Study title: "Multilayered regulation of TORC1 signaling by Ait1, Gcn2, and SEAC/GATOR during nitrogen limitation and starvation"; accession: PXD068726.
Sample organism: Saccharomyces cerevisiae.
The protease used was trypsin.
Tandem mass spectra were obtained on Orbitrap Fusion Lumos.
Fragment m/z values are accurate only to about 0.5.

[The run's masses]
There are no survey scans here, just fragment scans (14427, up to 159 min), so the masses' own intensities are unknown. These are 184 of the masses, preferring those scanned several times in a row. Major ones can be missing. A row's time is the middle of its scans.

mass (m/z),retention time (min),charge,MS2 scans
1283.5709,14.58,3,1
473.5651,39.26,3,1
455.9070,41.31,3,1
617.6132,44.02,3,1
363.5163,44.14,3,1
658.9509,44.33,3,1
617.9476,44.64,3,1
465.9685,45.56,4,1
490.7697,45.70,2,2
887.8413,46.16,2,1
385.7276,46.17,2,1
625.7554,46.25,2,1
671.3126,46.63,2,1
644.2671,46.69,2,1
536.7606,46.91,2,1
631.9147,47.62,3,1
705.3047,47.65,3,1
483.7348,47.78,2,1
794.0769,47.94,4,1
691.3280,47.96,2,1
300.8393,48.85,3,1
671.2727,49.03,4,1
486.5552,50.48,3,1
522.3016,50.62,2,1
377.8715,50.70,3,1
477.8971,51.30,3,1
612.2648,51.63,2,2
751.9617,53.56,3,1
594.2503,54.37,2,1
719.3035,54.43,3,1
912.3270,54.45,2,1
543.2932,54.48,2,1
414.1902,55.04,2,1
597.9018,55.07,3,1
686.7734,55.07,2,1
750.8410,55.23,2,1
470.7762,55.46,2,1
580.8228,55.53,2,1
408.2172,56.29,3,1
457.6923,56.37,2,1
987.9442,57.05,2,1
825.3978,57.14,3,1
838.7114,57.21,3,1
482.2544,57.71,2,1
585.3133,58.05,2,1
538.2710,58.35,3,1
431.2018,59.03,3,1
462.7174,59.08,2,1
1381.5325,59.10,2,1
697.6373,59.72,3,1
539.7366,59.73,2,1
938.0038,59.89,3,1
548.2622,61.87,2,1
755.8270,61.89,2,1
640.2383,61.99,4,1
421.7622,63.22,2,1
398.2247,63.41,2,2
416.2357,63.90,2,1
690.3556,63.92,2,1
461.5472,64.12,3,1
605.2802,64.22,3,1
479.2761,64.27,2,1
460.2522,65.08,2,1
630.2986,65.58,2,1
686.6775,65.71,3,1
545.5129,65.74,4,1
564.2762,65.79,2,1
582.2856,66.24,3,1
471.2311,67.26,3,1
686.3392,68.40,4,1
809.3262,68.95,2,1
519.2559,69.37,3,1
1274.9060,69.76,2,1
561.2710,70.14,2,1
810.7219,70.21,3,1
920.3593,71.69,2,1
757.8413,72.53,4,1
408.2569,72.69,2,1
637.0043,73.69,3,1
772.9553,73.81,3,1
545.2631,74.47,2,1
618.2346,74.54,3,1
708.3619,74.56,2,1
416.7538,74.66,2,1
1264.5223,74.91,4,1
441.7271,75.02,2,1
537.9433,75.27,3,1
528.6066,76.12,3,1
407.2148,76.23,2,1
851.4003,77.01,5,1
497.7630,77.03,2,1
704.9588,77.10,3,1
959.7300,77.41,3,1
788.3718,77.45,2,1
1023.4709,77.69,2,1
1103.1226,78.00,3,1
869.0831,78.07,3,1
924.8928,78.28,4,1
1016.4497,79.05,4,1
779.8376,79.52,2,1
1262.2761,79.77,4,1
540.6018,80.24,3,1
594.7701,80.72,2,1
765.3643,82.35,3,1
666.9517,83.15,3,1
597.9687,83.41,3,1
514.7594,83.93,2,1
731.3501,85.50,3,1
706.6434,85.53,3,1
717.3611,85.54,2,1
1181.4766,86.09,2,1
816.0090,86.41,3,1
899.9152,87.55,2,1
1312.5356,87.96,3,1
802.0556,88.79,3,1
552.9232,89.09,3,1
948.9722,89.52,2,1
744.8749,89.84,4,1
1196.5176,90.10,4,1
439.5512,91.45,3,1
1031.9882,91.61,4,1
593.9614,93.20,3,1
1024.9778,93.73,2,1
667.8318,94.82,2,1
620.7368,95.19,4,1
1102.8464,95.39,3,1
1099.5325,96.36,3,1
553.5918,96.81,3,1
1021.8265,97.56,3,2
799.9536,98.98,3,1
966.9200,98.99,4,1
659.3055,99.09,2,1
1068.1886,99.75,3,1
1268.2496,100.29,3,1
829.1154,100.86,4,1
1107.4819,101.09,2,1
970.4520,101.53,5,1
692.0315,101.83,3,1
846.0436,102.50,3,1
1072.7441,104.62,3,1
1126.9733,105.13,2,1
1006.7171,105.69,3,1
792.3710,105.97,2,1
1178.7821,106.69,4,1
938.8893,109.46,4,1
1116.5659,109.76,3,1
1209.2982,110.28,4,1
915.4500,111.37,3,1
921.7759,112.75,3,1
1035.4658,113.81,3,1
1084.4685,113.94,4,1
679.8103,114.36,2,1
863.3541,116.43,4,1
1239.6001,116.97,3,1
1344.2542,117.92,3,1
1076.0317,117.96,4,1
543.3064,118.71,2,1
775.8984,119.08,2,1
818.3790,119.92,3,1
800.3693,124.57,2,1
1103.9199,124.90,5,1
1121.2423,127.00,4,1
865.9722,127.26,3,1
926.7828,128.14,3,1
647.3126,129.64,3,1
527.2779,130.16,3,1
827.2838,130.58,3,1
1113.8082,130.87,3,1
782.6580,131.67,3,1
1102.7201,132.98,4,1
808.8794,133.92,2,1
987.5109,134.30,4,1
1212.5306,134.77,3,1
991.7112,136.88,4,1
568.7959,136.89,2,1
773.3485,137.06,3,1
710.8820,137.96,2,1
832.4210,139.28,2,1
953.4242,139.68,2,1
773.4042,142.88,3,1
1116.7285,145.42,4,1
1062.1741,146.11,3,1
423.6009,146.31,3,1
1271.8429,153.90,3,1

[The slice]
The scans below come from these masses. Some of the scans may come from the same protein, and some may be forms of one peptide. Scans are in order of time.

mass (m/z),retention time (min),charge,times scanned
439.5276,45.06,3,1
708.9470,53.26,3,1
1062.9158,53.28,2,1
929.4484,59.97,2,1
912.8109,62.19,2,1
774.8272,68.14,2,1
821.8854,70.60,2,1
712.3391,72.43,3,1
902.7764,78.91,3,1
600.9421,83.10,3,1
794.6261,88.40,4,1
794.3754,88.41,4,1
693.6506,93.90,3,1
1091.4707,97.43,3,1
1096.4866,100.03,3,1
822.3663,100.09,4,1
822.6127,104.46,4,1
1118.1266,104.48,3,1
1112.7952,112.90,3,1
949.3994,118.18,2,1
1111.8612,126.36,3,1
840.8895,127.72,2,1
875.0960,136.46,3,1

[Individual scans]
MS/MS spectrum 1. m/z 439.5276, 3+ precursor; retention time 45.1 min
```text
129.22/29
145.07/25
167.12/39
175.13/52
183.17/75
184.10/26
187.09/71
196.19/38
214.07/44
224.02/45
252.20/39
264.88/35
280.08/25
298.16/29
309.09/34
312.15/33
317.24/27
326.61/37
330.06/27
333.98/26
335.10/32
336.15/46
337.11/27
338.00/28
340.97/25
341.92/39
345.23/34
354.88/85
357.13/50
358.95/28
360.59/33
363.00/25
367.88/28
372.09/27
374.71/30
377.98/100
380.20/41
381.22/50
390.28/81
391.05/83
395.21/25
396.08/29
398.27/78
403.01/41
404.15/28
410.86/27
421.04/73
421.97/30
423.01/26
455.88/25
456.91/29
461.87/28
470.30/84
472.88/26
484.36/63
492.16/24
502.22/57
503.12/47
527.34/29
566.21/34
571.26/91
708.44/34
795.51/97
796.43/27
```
Top hit: SGS[+79.9663]PISHMQHR
Assignment confidence: probable, 90%
Alternative assignments: S[+79.9663]GSPISHMQHR (unlikely, 5%)
The site of the modification is ambiguous.
Marked peaks (best match): 145.07: b2, 175.13: y1, 214.07: b3-H3PO4, 312.15: y2 or b3, 354.88: y5++, 390.28: b8-H3PO4++, 398.27: y6++, 410.86: y10+++, 571.26: y4, 708.44: y5, 795.51: y6, 796.43: y6 M+1

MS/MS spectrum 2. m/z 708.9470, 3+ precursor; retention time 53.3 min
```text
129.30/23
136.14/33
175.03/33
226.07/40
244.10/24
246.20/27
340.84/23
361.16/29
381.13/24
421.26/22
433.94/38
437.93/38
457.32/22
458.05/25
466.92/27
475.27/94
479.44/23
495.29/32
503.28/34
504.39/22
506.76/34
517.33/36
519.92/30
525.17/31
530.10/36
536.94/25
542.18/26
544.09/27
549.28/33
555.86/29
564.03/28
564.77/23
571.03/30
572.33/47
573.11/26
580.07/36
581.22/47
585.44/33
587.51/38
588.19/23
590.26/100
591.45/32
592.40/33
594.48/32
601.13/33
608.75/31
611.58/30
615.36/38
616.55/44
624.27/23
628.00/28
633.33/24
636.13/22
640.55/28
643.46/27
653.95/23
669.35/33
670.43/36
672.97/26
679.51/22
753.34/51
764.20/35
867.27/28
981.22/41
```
Top hit: ENDDNVNNGGDNNYDNGER
Assignment confidence: confident, 99%
Marked peaks: 136.14: immonium Y, 175.03: y1, 226.07: b2-H2O, 244.10: b2, 361.16: y3, 475.27: y4, 588.19: b5, 590.26: y5, 591.45: y5 M+1, 653.95: y12-H2O++, 753.34: y6, 867.27: y7

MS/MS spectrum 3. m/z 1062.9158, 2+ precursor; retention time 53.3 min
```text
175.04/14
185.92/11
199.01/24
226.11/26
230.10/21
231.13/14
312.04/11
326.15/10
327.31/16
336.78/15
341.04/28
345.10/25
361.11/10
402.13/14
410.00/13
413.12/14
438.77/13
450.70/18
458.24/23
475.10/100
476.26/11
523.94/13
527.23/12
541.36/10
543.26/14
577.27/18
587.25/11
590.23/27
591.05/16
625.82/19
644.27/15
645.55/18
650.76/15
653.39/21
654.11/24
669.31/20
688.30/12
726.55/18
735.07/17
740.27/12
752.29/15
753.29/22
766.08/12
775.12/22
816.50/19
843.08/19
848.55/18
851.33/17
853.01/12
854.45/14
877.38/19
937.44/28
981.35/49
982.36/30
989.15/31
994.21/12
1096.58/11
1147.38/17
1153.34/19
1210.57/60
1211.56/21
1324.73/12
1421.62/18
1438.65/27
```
The same neutral mass as scan 2, in a different charge state and at about the same time. Shared peaks include that scan's y1, y3, y4, y5 and y6.
Top hit: ENDDNVNNGGDNNYDNGER
Assignment confidence: confident, 99%
Marked peaks: 175.04: y1, 226.11: b2-H2O, 341.04: b3-H2O, 361.11: y3, 458.24: y4-NH3, 475.10: y4, 476.26: y4 M+1, 577.27: y10++, 590.23: y5, 669.31: b6-H2O, 753.29: y6, 981.35: y8, 982.36: y8 M+1, 1096.58: y9, 1153.34: y10, 1210.57: y11, 1211.56: y11 M+1, 1324.73: y12, 1438.65: y13

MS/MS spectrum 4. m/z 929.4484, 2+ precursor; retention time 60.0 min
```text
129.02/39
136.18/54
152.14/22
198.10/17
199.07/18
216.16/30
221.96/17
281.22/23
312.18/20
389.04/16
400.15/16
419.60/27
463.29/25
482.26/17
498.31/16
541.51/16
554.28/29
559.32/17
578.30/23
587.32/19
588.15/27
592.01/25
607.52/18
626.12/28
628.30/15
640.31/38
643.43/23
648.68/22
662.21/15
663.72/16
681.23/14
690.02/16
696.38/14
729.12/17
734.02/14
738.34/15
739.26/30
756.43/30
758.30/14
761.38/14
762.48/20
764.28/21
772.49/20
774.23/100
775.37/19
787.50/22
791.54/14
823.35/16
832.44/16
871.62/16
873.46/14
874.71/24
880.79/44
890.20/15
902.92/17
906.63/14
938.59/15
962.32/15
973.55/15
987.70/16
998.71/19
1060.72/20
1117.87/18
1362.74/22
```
Top hit: SKS[+79.9663]NPFGSAKPVDTQSK
Assignment confidence: likely, 80%
Alternative assignments: S[+79.9663]KSNPFGSAKPVDTQSK (unlikely, 20%)
The site of the modification is ambiguous.
Marked peaks (best match): 129.02: y1-H2O, 198.10: b2-H2O, 199.07: b2-NH3, 216.16: b2, 463.29: y4, 559.32: y11++, 578.30: y5, 643.43: b6-H3PO4, 738.34: y14++, 756.43: y7-H2O, 774.23: y7, 775.37: y7 M+1, 787.50: b8-H3PO4, 880.79: prec-H3PO4++, 973.55: y9, 1060.72: y10

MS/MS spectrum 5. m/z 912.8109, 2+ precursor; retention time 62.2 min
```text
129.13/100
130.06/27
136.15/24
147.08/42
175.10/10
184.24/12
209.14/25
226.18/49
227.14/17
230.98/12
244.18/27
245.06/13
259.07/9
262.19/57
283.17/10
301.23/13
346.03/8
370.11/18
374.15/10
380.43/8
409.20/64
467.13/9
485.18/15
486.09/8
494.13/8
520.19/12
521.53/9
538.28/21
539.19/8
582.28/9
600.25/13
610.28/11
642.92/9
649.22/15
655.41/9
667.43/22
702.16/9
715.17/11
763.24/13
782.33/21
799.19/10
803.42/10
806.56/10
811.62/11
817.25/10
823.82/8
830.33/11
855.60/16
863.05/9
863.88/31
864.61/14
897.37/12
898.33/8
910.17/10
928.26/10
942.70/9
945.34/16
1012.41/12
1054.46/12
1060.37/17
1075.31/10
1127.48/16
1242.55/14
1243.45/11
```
Top hit: DKGS[+79.9663]DDDDDDEEFDK
Assignment confidence: confident, 99%
Marked peaks: 129.13: y1-H2O, 147.08: y1, 226.18: b2-H2O, 244.18: b2, 262.19: y2, 283.17: b3-H2O, 301.23: b3, 409.20: y3, 485.18: b5-H3PO4, 538.28: y4, 539.19: y4 M+1, 600.25: b6-H3PO4, 667.43: y5, 782.33: y6, 806.56: y14-H3PO4++, 830.33: b8-H3PO4, 855.60: y14++, 863.88: prec-H3PO4++, 897.37: y7, 898.33: y7 M+1, 928.26: b8, 945.34: b9-H3PO4, 1012.41: y8, 1060.37: b10-H3PO4, 1127.48: y9, 1242.55: y10, 1243.45: y10 M+1

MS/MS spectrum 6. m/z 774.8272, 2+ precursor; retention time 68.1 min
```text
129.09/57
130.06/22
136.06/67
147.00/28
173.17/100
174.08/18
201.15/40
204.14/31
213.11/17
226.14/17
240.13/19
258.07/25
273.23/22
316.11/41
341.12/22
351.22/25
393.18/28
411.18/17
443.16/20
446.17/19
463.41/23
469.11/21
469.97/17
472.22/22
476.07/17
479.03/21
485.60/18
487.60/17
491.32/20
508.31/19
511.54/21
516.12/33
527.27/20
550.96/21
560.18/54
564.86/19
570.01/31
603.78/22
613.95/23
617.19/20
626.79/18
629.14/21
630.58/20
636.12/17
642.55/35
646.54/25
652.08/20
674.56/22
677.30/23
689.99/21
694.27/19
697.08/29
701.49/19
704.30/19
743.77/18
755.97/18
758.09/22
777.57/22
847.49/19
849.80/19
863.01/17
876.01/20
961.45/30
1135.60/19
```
Top hit: SLDSSNAS[+79.9663]FNNQGK
Assignment confidence: probable, 90%
Marked peaks: 129.09: y1-H2O, 147.00: y1, 173.17: a2, 201.15: b2, 204.14: y2, 316.11: b3, 446.17: y4, 472.22: b5-H2O, 560.18: y5, 617.19: y11++, 847.49: y8-H3PO4, 961.45: y9-H3PO4, 1135.60: y11-H3PO4

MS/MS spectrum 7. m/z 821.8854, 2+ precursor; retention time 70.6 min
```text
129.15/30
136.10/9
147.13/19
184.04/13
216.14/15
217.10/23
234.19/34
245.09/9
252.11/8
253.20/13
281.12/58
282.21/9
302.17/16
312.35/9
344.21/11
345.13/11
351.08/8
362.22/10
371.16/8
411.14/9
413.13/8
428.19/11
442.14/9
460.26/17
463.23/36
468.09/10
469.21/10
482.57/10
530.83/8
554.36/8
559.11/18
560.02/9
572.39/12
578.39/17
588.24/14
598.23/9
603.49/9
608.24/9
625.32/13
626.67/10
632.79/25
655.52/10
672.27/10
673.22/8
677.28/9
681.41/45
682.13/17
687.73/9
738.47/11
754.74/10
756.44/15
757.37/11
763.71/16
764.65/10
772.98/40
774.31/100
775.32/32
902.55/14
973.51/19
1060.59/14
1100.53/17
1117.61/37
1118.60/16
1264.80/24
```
Top hit: S[+79.9663]NPFGSAKPVDTQSK
Assignment confidence: confident, 99%
Marked peaks: 129.15: y1-H2O, 147.13: y1, 184.04: b2-H3PO4, 216.14: y2-H2O, 217.10: y2-NH3, 234.19: y2, 281.12: b3-H3PO4, 344.21: y3-H2O, 351.08: a3, 362.22: y3, 428.19: b4-H3PO4, 463.23: y4, 530.83: y10++, 572.39: b6-H3PO4, 578.39: y5, 677.28: y6, 681.41: y13++, 738.47: y14++, 756.44: y7-H2O, 772.98: prec-H3PO4++, 774.31: y7, 775.32: y7 M+1, 902.55: y8, 973.51: y9, 1060.59: y10, 1100.53: y11-NH3, 1117.61: y11, 1118.60: y11 M+1, 1264.80: y12

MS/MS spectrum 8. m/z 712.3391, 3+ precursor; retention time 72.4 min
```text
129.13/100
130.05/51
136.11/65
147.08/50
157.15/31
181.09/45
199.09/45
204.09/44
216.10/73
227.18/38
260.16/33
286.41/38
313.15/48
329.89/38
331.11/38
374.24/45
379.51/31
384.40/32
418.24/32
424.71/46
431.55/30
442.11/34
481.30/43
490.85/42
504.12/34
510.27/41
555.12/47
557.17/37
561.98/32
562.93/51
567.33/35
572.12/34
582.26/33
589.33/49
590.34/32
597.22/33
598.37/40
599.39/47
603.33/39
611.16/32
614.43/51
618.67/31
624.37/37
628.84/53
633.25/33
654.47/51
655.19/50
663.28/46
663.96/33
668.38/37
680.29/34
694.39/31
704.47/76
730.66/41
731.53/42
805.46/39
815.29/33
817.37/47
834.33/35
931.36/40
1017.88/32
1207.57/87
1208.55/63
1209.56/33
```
Top hit: ENSESTTQGGNVNLDNTAVGK
Assignment confidence: probable, 90%
Marked peaks: 129.13: y1-H2O, 147.08: y1, 204.09: y2, 216.10: a2, 331.11: b3, 374.24: y4, 589.33: y6, 704.47: y7, 817.37: y8, 931.36: y9

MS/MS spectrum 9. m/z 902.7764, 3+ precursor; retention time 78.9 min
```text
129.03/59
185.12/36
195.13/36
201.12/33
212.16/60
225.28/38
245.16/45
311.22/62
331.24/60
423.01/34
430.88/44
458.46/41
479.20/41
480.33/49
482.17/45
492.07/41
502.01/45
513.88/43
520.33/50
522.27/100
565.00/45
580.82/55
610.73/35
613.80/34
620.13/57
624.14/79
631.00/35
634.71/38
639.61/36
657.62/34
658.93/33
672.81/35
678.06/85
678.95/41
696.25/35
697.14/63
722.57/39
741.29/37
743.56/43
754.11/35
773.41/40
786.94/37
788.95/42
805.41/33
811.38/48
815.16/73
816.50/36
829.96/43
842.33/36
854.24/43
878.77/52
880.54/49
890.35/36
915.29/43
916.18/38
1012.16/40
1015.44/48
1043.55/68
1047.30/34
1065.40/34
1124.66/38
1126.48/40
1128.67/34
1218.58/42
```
Top hit: PNTHTQHVQISEPNPVNTLST[+79.9663]PSK
Assignment confidence: likely, 65%
Alternative assignments: PNTHTQHVQISEPNPVNTLS[+79.9663]TPSK (unlikely, 10%); PNTHTQHVQIS[+79.9663]EPNPVNTLSTPSK (unlikely, 5%)
The site of the modification is ambiguous.
Marked peaks (best match): 212.16: b2, 331.24: y3, 458.46: b8++ or b12+++, 816.50: b7, 890.35: b16++, 1043.55: b9

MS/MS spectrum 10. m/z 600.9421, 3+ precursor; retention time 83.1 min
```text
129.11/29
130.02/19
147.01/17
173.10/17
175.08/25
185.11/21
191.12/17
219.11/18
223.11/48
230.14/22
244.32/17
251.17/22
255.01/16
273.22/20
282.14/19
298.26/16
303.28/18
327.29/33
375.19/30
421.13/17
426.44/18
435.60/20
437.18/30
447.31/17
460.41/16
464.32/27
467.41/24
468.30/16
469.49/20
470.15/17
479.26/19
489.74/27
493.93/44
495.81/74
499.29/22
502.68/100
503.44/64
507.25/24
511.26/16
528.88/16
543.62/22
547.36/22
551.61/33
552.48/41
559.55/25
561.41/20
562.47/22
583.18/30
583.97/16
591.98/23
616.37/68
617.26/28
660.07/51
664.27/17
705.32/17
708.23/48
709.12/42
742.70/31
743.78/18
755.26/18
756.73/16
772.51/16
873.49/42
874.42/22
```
Top hit: SMS[+79.9663]PSNIASGEDRITR
Assignment confidence: probable, 95%
Marked peaks: 175.08: y1, 191.12: a2, 219.11: b2, 467.41: y8++, 502.68: y9++, 559.55: y10++, 616.37: y11++, 660.07: y12++, 708.23: y13++

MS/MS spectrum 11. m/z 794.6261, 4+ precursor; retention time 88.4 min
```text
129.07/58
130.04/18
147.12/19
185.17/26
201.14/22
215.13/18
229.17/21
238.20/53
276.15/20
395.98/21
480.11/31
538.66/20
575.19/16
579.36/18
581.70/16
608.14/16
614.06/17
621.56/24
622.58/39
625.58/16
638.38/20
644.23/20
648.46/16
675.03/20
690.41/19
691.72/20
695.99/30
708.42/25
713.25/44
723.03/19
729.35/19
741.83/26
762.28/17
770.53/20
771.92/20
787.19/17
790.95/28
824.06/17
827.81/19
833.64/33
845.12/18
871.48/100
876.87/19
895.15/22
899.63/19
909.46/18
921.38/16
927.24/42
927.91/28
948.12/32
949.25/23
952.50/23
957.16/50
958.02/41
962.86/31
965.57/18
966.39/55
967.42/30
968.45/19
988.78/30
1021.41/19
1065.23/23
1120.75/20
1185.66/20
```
Top hit: LDS[+79.9663]PALELQSKPDKSDEFKGGDEQGFEK via the M+1 peak
Assignment confidence: confident, 98%
Marked peaks: 129.07: y1-H2O, 147.12: y1, 201.14: a2, 229.17: b2, 276.15: y2, 395.98: b3, 480.11: y4, 579.36: b6-H3PO4, 608.14: y5, 621.56: y11++, 708.42: b7-H3PO4, 787.19: y14++, 833.64: y22+++, 871.48: y23+++, 909.46: y8, 927.24: y25+++, 957.16: y17++, 966.39: y9, 967.42: y9 M+1, 1021.41: y27+++ or y18++

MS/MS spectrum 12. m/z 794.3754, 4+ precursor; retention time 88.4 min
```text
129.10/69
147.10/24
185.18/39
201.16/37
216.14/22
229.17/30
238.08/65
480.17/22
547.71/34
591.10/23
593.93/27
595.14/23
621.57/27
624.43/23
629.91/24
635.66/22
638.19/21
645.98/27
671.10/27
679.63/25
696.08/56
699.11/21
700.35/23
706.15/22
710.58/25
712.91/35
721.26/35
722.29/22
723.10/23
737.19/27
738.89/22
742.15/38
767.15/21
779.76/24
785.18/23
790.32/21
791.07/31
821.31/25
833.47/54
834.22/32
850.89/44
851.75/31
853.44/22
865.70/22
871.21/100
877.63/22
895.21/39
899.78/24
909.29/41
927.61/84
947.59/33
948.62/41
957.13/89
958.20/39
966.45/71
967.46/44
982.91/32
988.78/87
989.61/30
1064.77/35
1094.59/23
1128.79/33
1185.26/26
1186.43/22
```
Top hit: LDS[+79.9663]PALELQSKPDKSDEFKGGDEQGFEK
Assignment confidence: confident, 98%
Marked peaks: 129.10: y1-H2O, 147.10: y1, 201.16: a2, 229.17: b2, 480.17: y4, 547.71: y10++, 621.57: y11++, 737.19: y6 or b19+++, 821.31: b8-H3PO4, 833.47: y22+++, 850.89: y15++, 871.21: y23+++, 909.29: y8, 957.13: y17++, 966.45: y9, 982.91: y26+++, 1064.77: y19++, 1094.59: y10, 1128.79: y20++, 1185.26: y21++

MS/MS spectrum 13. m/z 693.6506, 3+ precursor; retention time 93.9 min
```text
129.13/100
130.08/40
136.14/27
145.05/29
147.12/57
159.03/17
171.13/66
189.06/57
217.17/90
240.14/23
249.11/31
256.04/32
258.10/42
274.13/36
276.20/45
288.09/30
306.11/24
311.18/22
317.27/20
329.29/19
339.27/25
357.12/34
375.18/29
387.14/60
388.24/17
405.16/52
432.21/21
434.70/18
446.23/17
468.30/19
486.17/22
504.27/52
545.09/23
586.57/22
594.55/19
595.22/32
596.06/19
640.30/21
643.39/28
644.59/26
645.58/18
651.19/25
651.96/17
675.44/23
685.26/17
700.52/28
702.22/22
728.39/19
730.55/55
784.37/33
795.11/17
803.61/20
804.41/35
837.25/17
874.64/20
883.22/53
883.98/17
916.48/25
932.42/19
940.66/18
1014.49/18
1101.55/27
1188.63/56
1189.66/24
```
Top hit: TDGTFGTLSGKDDS[+79.9663]IVEEK
Assignment confidence: confident, 98%
Marked peaks: 129.13: y1-H2O, 147.12: y1, 189.06: a2, 217.17: b2, 274.13: b3, 276.20: y2, 357.12: b4-H2O, 375.18: b4, 405.16: y3, 504.27: y4, 700.52: y12++, 730.55: y14-H3PO4++, 784.37: y6, 883.22: y17-H3PO4++, 916.48: y8-H3PO4, 932.42: y17++, 940.66: y18-H3PO4++, 1014.49: y8, 1101.55: y10-H3PO4

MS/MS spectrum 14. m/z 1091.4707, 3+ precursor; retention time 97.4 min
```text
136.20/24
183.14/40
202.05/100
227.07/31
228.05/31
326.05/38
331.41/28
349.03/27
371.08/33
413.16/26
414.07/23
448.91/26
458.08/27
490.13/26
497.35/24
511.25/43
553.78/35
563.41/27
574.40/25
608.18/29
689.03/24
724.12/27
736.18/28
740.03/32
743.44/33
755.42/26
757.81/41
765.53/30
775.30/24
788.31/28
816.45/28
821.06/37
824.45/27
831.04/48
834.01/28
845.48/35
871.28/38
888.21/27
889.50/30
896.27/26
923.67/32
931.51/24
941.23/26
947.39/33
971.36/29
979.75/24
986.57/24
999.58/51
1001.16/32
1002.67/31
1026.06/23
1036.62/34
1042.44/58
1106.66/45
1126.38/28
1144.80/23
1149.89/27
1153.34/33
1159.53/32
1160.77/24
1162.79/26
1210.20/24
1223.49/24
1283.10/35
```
Top hit: SNADSAPLDNANYPLSDHS[+79.9663]PSLNSM[+15.9949]DNTTK
Assignment confidence: possible, 45%
Alternative assignments: SNADSAPLDNANYPLS[+79.9663]DHSPSLNSM[+15.9949]DNTTK (unlikely, 30%)
The site of the modification is ambiguous.
Marked peaks (best match): 136.20: immonium Y, 202.05: b2, 349.03: y3, 458.08: b5-NH3, 740.03: y19+++, 871.28: b9, 1001.16: y27+++, 1126.38: y10, 1144.80: y20++, 1210.20: y22-H3PO4++, 1223.49: y11

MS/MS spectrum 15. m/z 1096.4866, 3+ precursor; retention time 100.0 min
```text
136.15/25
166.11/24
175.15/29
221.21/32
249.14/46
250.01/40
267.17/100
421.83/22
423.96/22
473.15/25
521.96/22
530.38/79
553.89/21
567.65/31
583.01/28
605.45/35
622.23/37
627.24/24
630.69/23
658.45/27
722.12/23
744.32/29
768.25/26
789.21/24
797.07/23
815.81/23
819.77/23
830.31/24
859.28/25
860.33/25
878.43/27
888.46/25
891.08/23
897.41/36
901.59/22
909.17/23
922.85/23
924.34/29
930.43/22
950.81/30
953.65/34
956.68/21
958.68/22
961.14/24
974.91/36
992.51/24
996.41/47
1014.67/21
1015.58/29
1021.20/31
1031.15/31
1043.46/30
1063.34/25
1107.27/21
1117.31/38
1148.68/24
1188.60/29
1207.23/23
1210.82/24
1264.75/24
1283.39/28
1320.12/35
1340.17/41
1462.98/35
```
Top hit: EHPFDC[+57.0215]NGPTQIYRSES[+79.9663]TEVDVDGNAIR via the M+1 peak
Assignment confidence: possible, 45%
Alternative assignments: EHPFDC[+57.0215]NGPTQIYRS[+79.9663]ESTEVDVDGNAIR via the M+1 peak (unlikely, 35%); EHPFDC[+57.0215]NGPTQIY[+79.9663]RSESTEVDVDGNAIR via the M+1 peak (unlikely, 5%)
The site of the modification is ambiguous.
Marked peaks (best match): 136.15: immonium Y, 175.15: y1, 249.14: b2-H2O, 267.17: b2, 530.38: y5, 744.32: y7 or b19-H3PO4+++, 768.25: b6-H2O, 897.41: y16-H3PO4++, 953.65: y17-H3PO4++, 1117.31: y19++, 1188.60: y11, 1283.39: b11

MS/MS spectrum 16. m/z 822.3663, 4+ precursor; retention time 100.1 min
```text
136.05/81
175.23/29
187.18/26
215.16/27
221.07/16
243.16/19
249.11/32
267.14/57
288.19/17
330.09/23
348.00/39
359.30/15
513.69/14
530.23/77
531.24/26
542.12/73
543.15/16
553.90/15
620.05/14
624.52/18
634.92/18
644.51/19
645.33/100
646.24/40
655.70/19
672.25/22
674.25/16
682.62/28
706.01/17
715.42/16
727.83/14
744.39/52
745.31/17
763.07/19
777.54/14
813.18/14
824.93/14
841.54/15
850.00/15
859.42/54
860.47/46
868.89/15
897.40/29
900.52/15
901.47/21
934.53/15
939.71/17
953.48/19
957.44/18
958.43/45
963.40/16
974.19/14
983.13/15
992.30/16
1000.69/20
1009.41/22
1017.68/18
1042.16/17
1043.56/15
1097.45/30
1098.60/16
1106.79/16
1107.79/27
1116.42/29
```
Top hit: EHPFDC[+57.0215]NGPTQIYRS[+79.9663]ESTEVDVDGNAIR
Assignment confidence: unlikely, 35%
Alternative assignments: EHPFDC[+57.0215]NGPTQIYRSES[+79.9663]TEVDVDGNAIR (unlikely, 35%); EHPFDC[+57.0215]NGPTQIYRSEST[+79.9663]EVDVDGNAIR (unlikely, 20%)
The site of the modification is ambiguous.
Marked peaks (best match): 136.05: immonium Y, 175.23: y1, 249.11: b2-H2O, 267.14: b2, 288.19: y2, 359.30: y3, 530.23: y5, 531.24: y5 M+1, 645.33: y6, 646.24: y6 M+1, 744.39: y7, 745.31: y7 M+1, 859.42: y8, 953.48: y17-H3PO4++, 957.44: b8 or b16-H3PO4++, 958.43: y9, 1017.68: y18-H3PO4++

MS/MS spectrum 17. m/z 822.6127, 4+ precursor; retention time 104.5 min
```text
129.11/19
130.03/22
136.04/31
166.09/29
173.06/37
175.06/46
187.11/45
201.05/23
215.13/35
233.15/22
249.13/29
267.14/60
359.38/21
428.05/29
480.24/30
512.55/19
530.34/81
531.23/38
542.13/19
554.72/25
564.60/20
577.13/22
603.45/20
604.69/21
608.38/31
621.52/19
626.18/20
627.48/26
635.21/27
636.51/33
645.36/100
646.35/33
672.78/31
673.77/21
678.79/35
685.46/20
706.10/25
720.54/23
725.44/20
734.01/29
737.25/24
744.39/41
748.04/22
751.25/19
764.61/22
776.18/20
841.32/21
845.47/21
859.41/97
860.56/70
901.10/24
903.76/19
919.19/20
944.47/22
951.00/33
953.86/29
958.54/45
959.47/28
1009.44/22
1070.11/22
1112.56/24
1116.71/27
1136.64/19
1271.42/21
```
Top hit: EHPFDC[+57.0215]N[+0.9840]GPTQIYRSEST[+79.9663]EVDVDGNAIR
Assignment confidence: probable, 85%
Marked peaks: 136.04: immonium Y, 175.06: y1, 249.13: b2-H2O, 267.14: b2, 359.38: y3, 530.34: y5, 531.23: y5 M+1, 626.18: b5, 645.36: y6, 646.35: y6 M+1, 678.79: y12++ or y18-H3PO4+++, 744.39: y7, 859.41: y8, 958.54: y9, 959.47: y9 M+1, 1116.71: b19-H3PO4++ or y20-H3PO4++

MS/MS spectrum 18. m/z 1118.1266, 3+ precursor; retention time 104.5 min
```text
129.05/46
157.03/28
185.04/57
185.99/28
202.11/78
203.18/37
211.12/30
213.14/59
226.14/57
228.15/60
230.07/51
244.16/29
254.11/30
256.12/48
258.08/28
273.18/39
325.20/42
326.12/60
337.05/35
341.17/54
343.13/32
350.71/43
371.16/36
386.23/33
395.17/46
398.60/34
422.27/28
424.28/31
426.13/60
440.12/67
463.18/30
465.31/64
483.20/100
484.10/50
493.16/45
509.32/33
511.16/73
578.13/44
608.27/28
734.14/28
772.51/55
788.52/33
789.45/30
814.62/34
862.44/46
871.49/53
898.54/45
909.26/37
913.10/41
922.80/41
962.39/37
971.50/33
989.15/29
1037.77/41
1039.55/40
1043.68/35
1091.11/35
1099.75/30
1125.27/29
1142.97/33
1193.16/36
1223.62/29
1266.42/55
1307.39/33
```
Top hit: SNADSAPLDNANYPLS[+79.9663]DHS[+79.9663]PSLNSM[+15.9949]DNTTK
Assignment confidence: unlikely, 35%
Alternative assignments: SNADSAPLDNANY[+79.9663]PLSDHS[+79.9663]PSLNSM[+15.9949]DNTTK (unlikely, 15%); SNADS[+79.9663]APLDNANYPLSDHS[+79.9663]PSLNSM[+15.9949]DNTTK (unlikely, 15%); SNADSAPLDNANYPLSDHS[+79.9663]PS[+79.9663]LNSM[+15.9949]DNTTK (unlikely, 5%)
The site of the modification is ambiguous.
Marked peaks (best match): 129.05: y1-H2O, 202.11: b2, 273.18: b3, 463.18: y4, 578.13: y5, 772.51: b15++, 871.49: b9, 989.15: y26+++, 1039.55: y9, 1223.62: y11

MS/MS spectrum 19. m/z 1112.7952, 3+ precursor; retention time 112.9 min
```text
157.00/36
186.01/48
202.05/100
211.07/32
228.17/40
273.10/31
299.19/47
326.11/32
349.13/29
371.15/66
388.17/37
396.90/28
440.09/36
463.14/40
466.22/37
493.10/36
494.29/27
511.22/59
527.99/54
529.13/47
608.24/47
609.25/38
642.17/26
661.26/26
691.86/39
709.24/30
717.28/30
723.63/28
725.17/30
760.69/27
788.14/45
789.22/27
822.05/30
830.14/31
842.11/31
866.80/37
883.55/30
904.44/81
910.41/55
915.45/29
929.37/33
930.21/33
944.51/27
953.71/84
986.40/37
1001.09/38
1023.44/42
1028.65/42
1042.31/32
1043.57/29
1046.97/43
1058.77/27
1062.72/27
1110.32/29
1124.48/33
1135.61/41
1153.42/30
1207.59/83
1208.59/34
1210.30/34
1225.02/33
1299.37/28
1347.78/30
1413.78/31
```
Top hit: SNADSAPLDNANYPLS[+79.9663]DHS[+79.9663]PSLNSMDNTTK
Assignment confidence: possible, 55%
Alternative assignments: SNADS[+79.9663]APLDNANYPLSDHS[+79.9663]PSLNSMDNTTK (unlikely, 10%); SNADSAPLDNANY[+79.9663]PLSDHS[+79.9663]PSLNSMDNTTK (unlikely, 10%)
The site of the modification is ambiguous.
Marked peaks (best match): 202.05: b2, 273.10: b3, 349.13: y3, 388.17: b4, 463.14: y4, 709.24: y6, 910.41: y8, 1023.44: y9, 1110.32: y10, 1207.59: y11, 1208.59: y11 M+1, 1347.78: y23++

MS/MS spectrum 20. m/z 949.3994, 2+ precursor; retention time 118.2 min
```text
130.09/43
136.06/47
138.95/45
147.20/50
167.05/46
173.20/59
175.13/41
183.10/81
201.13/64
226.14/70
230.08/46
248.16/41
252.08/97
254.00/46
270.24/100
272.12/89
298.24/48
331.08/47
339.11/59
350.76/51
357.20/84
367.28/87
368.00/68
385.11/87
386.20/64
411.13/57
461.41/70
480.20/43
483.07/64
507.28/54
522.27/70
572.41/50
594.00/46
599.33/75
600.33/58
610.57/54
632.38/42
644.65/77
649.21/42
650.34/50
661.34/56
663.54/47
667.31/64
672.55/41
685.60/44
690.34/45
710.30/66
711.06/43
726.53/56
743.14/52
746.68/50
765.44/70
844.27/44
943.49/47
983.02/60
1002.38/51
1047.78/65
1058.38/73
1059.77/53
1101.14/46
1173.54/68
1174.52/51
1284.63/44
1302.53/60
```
Top hit: ISS[+79.9663]DIEDDFEQQYTK
Assignment confidence: likely, 70%
Alternative assignments: IS[+79.9663]SDIEDDFEQQYTK (unlikely, 25%)
The site of the modification is ambiguous.
Marked peaks (best match): 136.06: immonium Y, 147.20: y1, 173.20: a2, 183.10: b2-H2O, 201.13: b2, 248.16: y2, 270.24: b3-H3PO4, 368.00: b3, 385.11: b4-H3PO4, 411.13: y3, 483.07: b4, 667.31: y5, 943.49: y7, 1058.38: y8, 1173.54: y9, 1174.52: y9 M+1, 1302.53: y10

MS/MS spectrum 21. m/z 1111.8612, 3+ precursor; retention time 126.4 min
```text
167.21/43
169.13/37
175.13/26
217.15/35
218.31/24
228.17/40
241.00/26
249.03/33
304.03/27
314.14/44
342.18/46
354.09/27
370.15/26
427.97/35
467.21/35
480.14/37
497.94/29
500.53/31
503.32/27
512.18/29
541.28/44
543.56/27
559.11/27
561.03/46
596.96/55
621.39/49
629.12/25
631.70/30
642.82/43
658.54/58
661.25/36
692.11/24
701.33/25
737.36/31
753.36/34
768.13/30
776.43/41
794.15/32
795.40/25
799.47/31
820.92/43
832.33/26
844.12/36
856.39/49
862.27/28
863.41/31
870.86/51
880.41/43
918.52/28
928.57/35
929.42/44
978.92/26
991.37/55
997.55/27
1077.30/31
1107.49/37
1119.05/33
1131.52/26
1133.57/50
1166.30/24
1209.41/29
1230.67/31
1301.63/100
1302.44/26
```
Top hit: KAS[+79.9663]TGSSNDPSAMTPFSSVVPAISASNASVADAK via the M+1 peak
Assignment confidence: unlikely, 20%
Alternative assignments: KASTGS[+79.9663]SNDPSAMTPFSSVVPAISASNASVADAK via the M+1 peak (unlikely, 20%); KASTGSS[+79.9663]NDPSAMTPFSSVVPAISASNASVADAK via the M+1 peak (unlikely, 15%); KAST[+79.9663]GSSNDPSAMTPFSSVVPAISASNASVADAK via the M+1 peak (unlikely, 10%)
The site of the modification is ambiguous.
Marked peaks (best match): 167.21: y3++, 370.15: b4-H3PO4, 503.32: y5, 543.56: b12-H3PO4++, 661.25: y7, 794.15: y17++, 795.40: b8-H2O, 862.27: y9, 1133.57: y12, 1166.30: b12-NH3, 1230.67: b26-H3PO4++, 1301.63: y14, 1302.44: y14 M+1

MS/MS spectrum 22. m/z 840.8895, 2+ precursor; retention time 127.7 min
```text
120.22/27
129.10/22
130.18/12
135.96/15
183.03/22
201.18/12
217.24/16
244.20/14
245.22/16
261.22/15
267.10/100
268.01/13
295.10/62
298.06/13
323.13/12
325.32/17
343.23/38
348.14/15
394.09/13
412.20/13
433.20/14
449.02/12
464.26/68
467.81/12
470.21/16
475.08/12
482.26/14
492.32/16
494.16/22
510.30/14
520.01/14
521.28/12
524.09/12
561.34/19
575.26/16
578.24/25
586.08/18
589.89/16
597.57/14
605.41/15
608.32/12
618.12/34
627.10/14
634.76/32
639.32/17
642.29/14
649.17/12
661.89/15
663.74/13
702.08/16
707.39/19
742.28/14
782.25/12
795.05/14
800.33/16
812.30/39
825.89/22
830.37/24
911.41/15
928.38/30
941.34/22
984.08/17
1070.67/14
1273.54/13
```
Top hit: FFISEEPSFSS[+79.9663]PVK
Assignment confidence: probable, 90%
Marked peaks: 129.10: y1-H2O, 267.10: a2, 295.10: b2, 343.23: y3, 412.20: y4-H3PO4, 510.30: y4, 830.37: y8-H3PO4, 911.41: y8-NH3, 928.38: y8, 1273.54: y11

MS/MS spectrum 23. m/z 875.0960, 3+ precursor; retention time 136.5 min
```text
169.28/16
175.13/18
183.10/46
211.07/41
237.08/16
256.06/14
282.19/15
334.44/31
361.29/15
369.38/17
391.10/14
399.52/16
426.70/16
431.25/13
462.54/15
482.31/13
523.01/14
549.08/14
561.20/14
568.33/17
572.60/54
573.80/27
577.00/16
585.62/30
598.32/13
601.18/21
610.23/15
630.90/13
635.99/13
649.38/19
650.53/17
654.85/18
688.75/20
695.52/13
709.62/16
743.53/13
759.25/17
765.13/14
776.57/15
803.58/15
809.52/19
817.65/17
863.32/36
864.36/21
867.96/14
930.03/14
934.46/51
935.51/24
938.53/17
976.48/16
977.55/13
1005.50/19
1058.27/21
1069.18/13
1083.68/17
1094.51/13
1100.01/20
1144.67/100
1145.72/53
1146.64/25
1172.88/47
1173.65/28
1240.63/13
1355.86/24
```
Top hit: TYS[+79.9663]FSSSVSGNAPLPLASQSSLVSR via the M+1 peak
Assignment confidence: unlikely, 30%
Alternative assignments: T[+79.9663]YSFSSSVSGNAPLPLASQSSLVSR via the M+1 peak (unlikely, 20%); TYSFS[+79.9663]SSVSGNAPLPLASQSSLVSR via the M+1 peak (unlikely, 15%); TYSFSS[+79.9663]SVSGNAPLPLASQSSLVSR via the M+1 peak (unlikely, 10%)
The site of the modification is ambiguous.
Marked peaks (best match): 175.13: y1, 237.08: a2, 361.29: y3, 561.20: y5 or b4-H2O, 568.33: b5-H3PO4, 776.57: y7, 863.32: y8, 864.36: y8 M+1, 934.46: y9, 1144.67: y11, 1145.72: y11 M+1

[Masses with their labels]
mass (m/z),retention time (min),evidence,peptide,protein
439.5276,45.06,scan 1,SGS[+79.9663]PISHMQHR (site uncertain),LRE1
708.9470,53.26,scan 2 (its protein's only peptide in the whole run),ENDDNVNNGGDNNYDNGER,IML1 (rests on one peptide)
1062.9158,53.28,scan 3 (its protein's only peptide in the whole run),ENDDNVNNGGDNNYDNGER,IML1 (rests on one peptide)
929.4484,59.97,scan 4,SKS[+79.9663]NPFGSAKPVDTQSK (site uncertain),PSP2
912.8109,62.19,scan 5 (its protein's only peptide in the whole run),DKGS[+79.9663]DDDDDDEEFDK,RQC1 (rests on one peptide)
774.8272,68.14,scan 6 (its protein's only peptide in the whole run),SLDSSNAS[+79.9663]FNNQGK,MED1 (rests on one peptide)
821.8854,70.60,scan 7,S[+79.9663]NPFGSAKPVDTQSK,PSP2
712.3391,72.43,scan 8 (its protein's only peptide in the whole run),ENSESTTQGGNVNLDNTAVGK,RPT5 (rests on one peptide)
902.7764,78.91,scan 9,PNTHTQHVQISEPNPVNTLST[+79.9663]PSK (site uncertain),LRE1
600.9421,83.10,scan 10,SMS[+79.9663]PSNIASGEDRITR,YER079W
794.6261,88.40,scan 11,LDS[+79.9663]PALELQSKPDKSDEFKGGDEQGFEK via the M+1 peak,PSP2
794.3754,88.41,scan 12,LDS[+79.9663]PALELQSKPDKSDEFKGGDEQGFEK,PSP2
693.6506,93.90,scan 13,TDGTFGTLSGKDDS[+79.9663]IVEEK,NUP145
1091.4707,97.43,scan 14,SNADSAPLDNANYPLSDHS[+79.9663]PSLNSM[+15.9949]DNTTK (only a guess),"YER079W, if the peptide is right"
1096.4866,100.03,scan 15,EHPFDC[+57.0215]NGPTQIYRSES[+79.9663]TEVDVDGNAIR via the M+1 peak (site uncertain),GLY1
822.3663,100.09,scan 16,EHPFDC[+57.0215]NGPTQIYRS[+79.9663]ESTEVDVDGNAIR (site uncertain),GLY1
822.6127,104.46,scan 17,EHPFDC[+57.0215]N[+0.9840]GPTQIYRSEST[+79.9663]EVDVDGNAIR,GLY1
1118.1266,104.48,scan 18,SNADSAPLDNANYPLS[+79.9663]DHS[+79.9663]PSLNSM[+15.9949]DNTTK (only a guess),"YER079W, if the peptide is right"
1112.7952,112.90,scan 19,SNADSAPLDNANYPLS[+79.9663]DHS[+79.9663]PSLNSMDNTTK (uncertain),"YER079W, if the peptide is right"
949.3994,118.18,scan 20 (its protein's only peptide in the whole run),ISS[+79.9663]DIEDDFEQQYTK (site uncertain),IRC8 (rests on one peptide)
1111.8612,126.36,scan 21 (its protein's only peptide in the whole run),KAS[+79.9663]TGSSNDPSAMTPFSSVVPAISASNASVADAK via the M+1 peak (only a guess),"IML1, if the peptide is right (rests on one peptide)"
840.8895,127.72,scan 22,FFISEEPSFSS[+79.9663]PVK,LRE1
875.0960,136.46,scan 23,TYS[+79.9663]FSSSVSGNAPLPLASQSSLVSR via the M+1 peak (only a guess),"NUP145, if the peptide is right"

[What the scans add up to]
- Scans 1, 9 and 22: 3 peptides of Laminarase-resistance protein LRE1 (LRE1, P25579). These scans cover residues 2-25, 115-128 and 371-381 of its 583 residues.
- Scans 4, 7, 11 and 12: 3 peptides of Protein PSP2 (PSP2, P50109). These scans cover residues 236-252 and 338-365 of its 593 residues.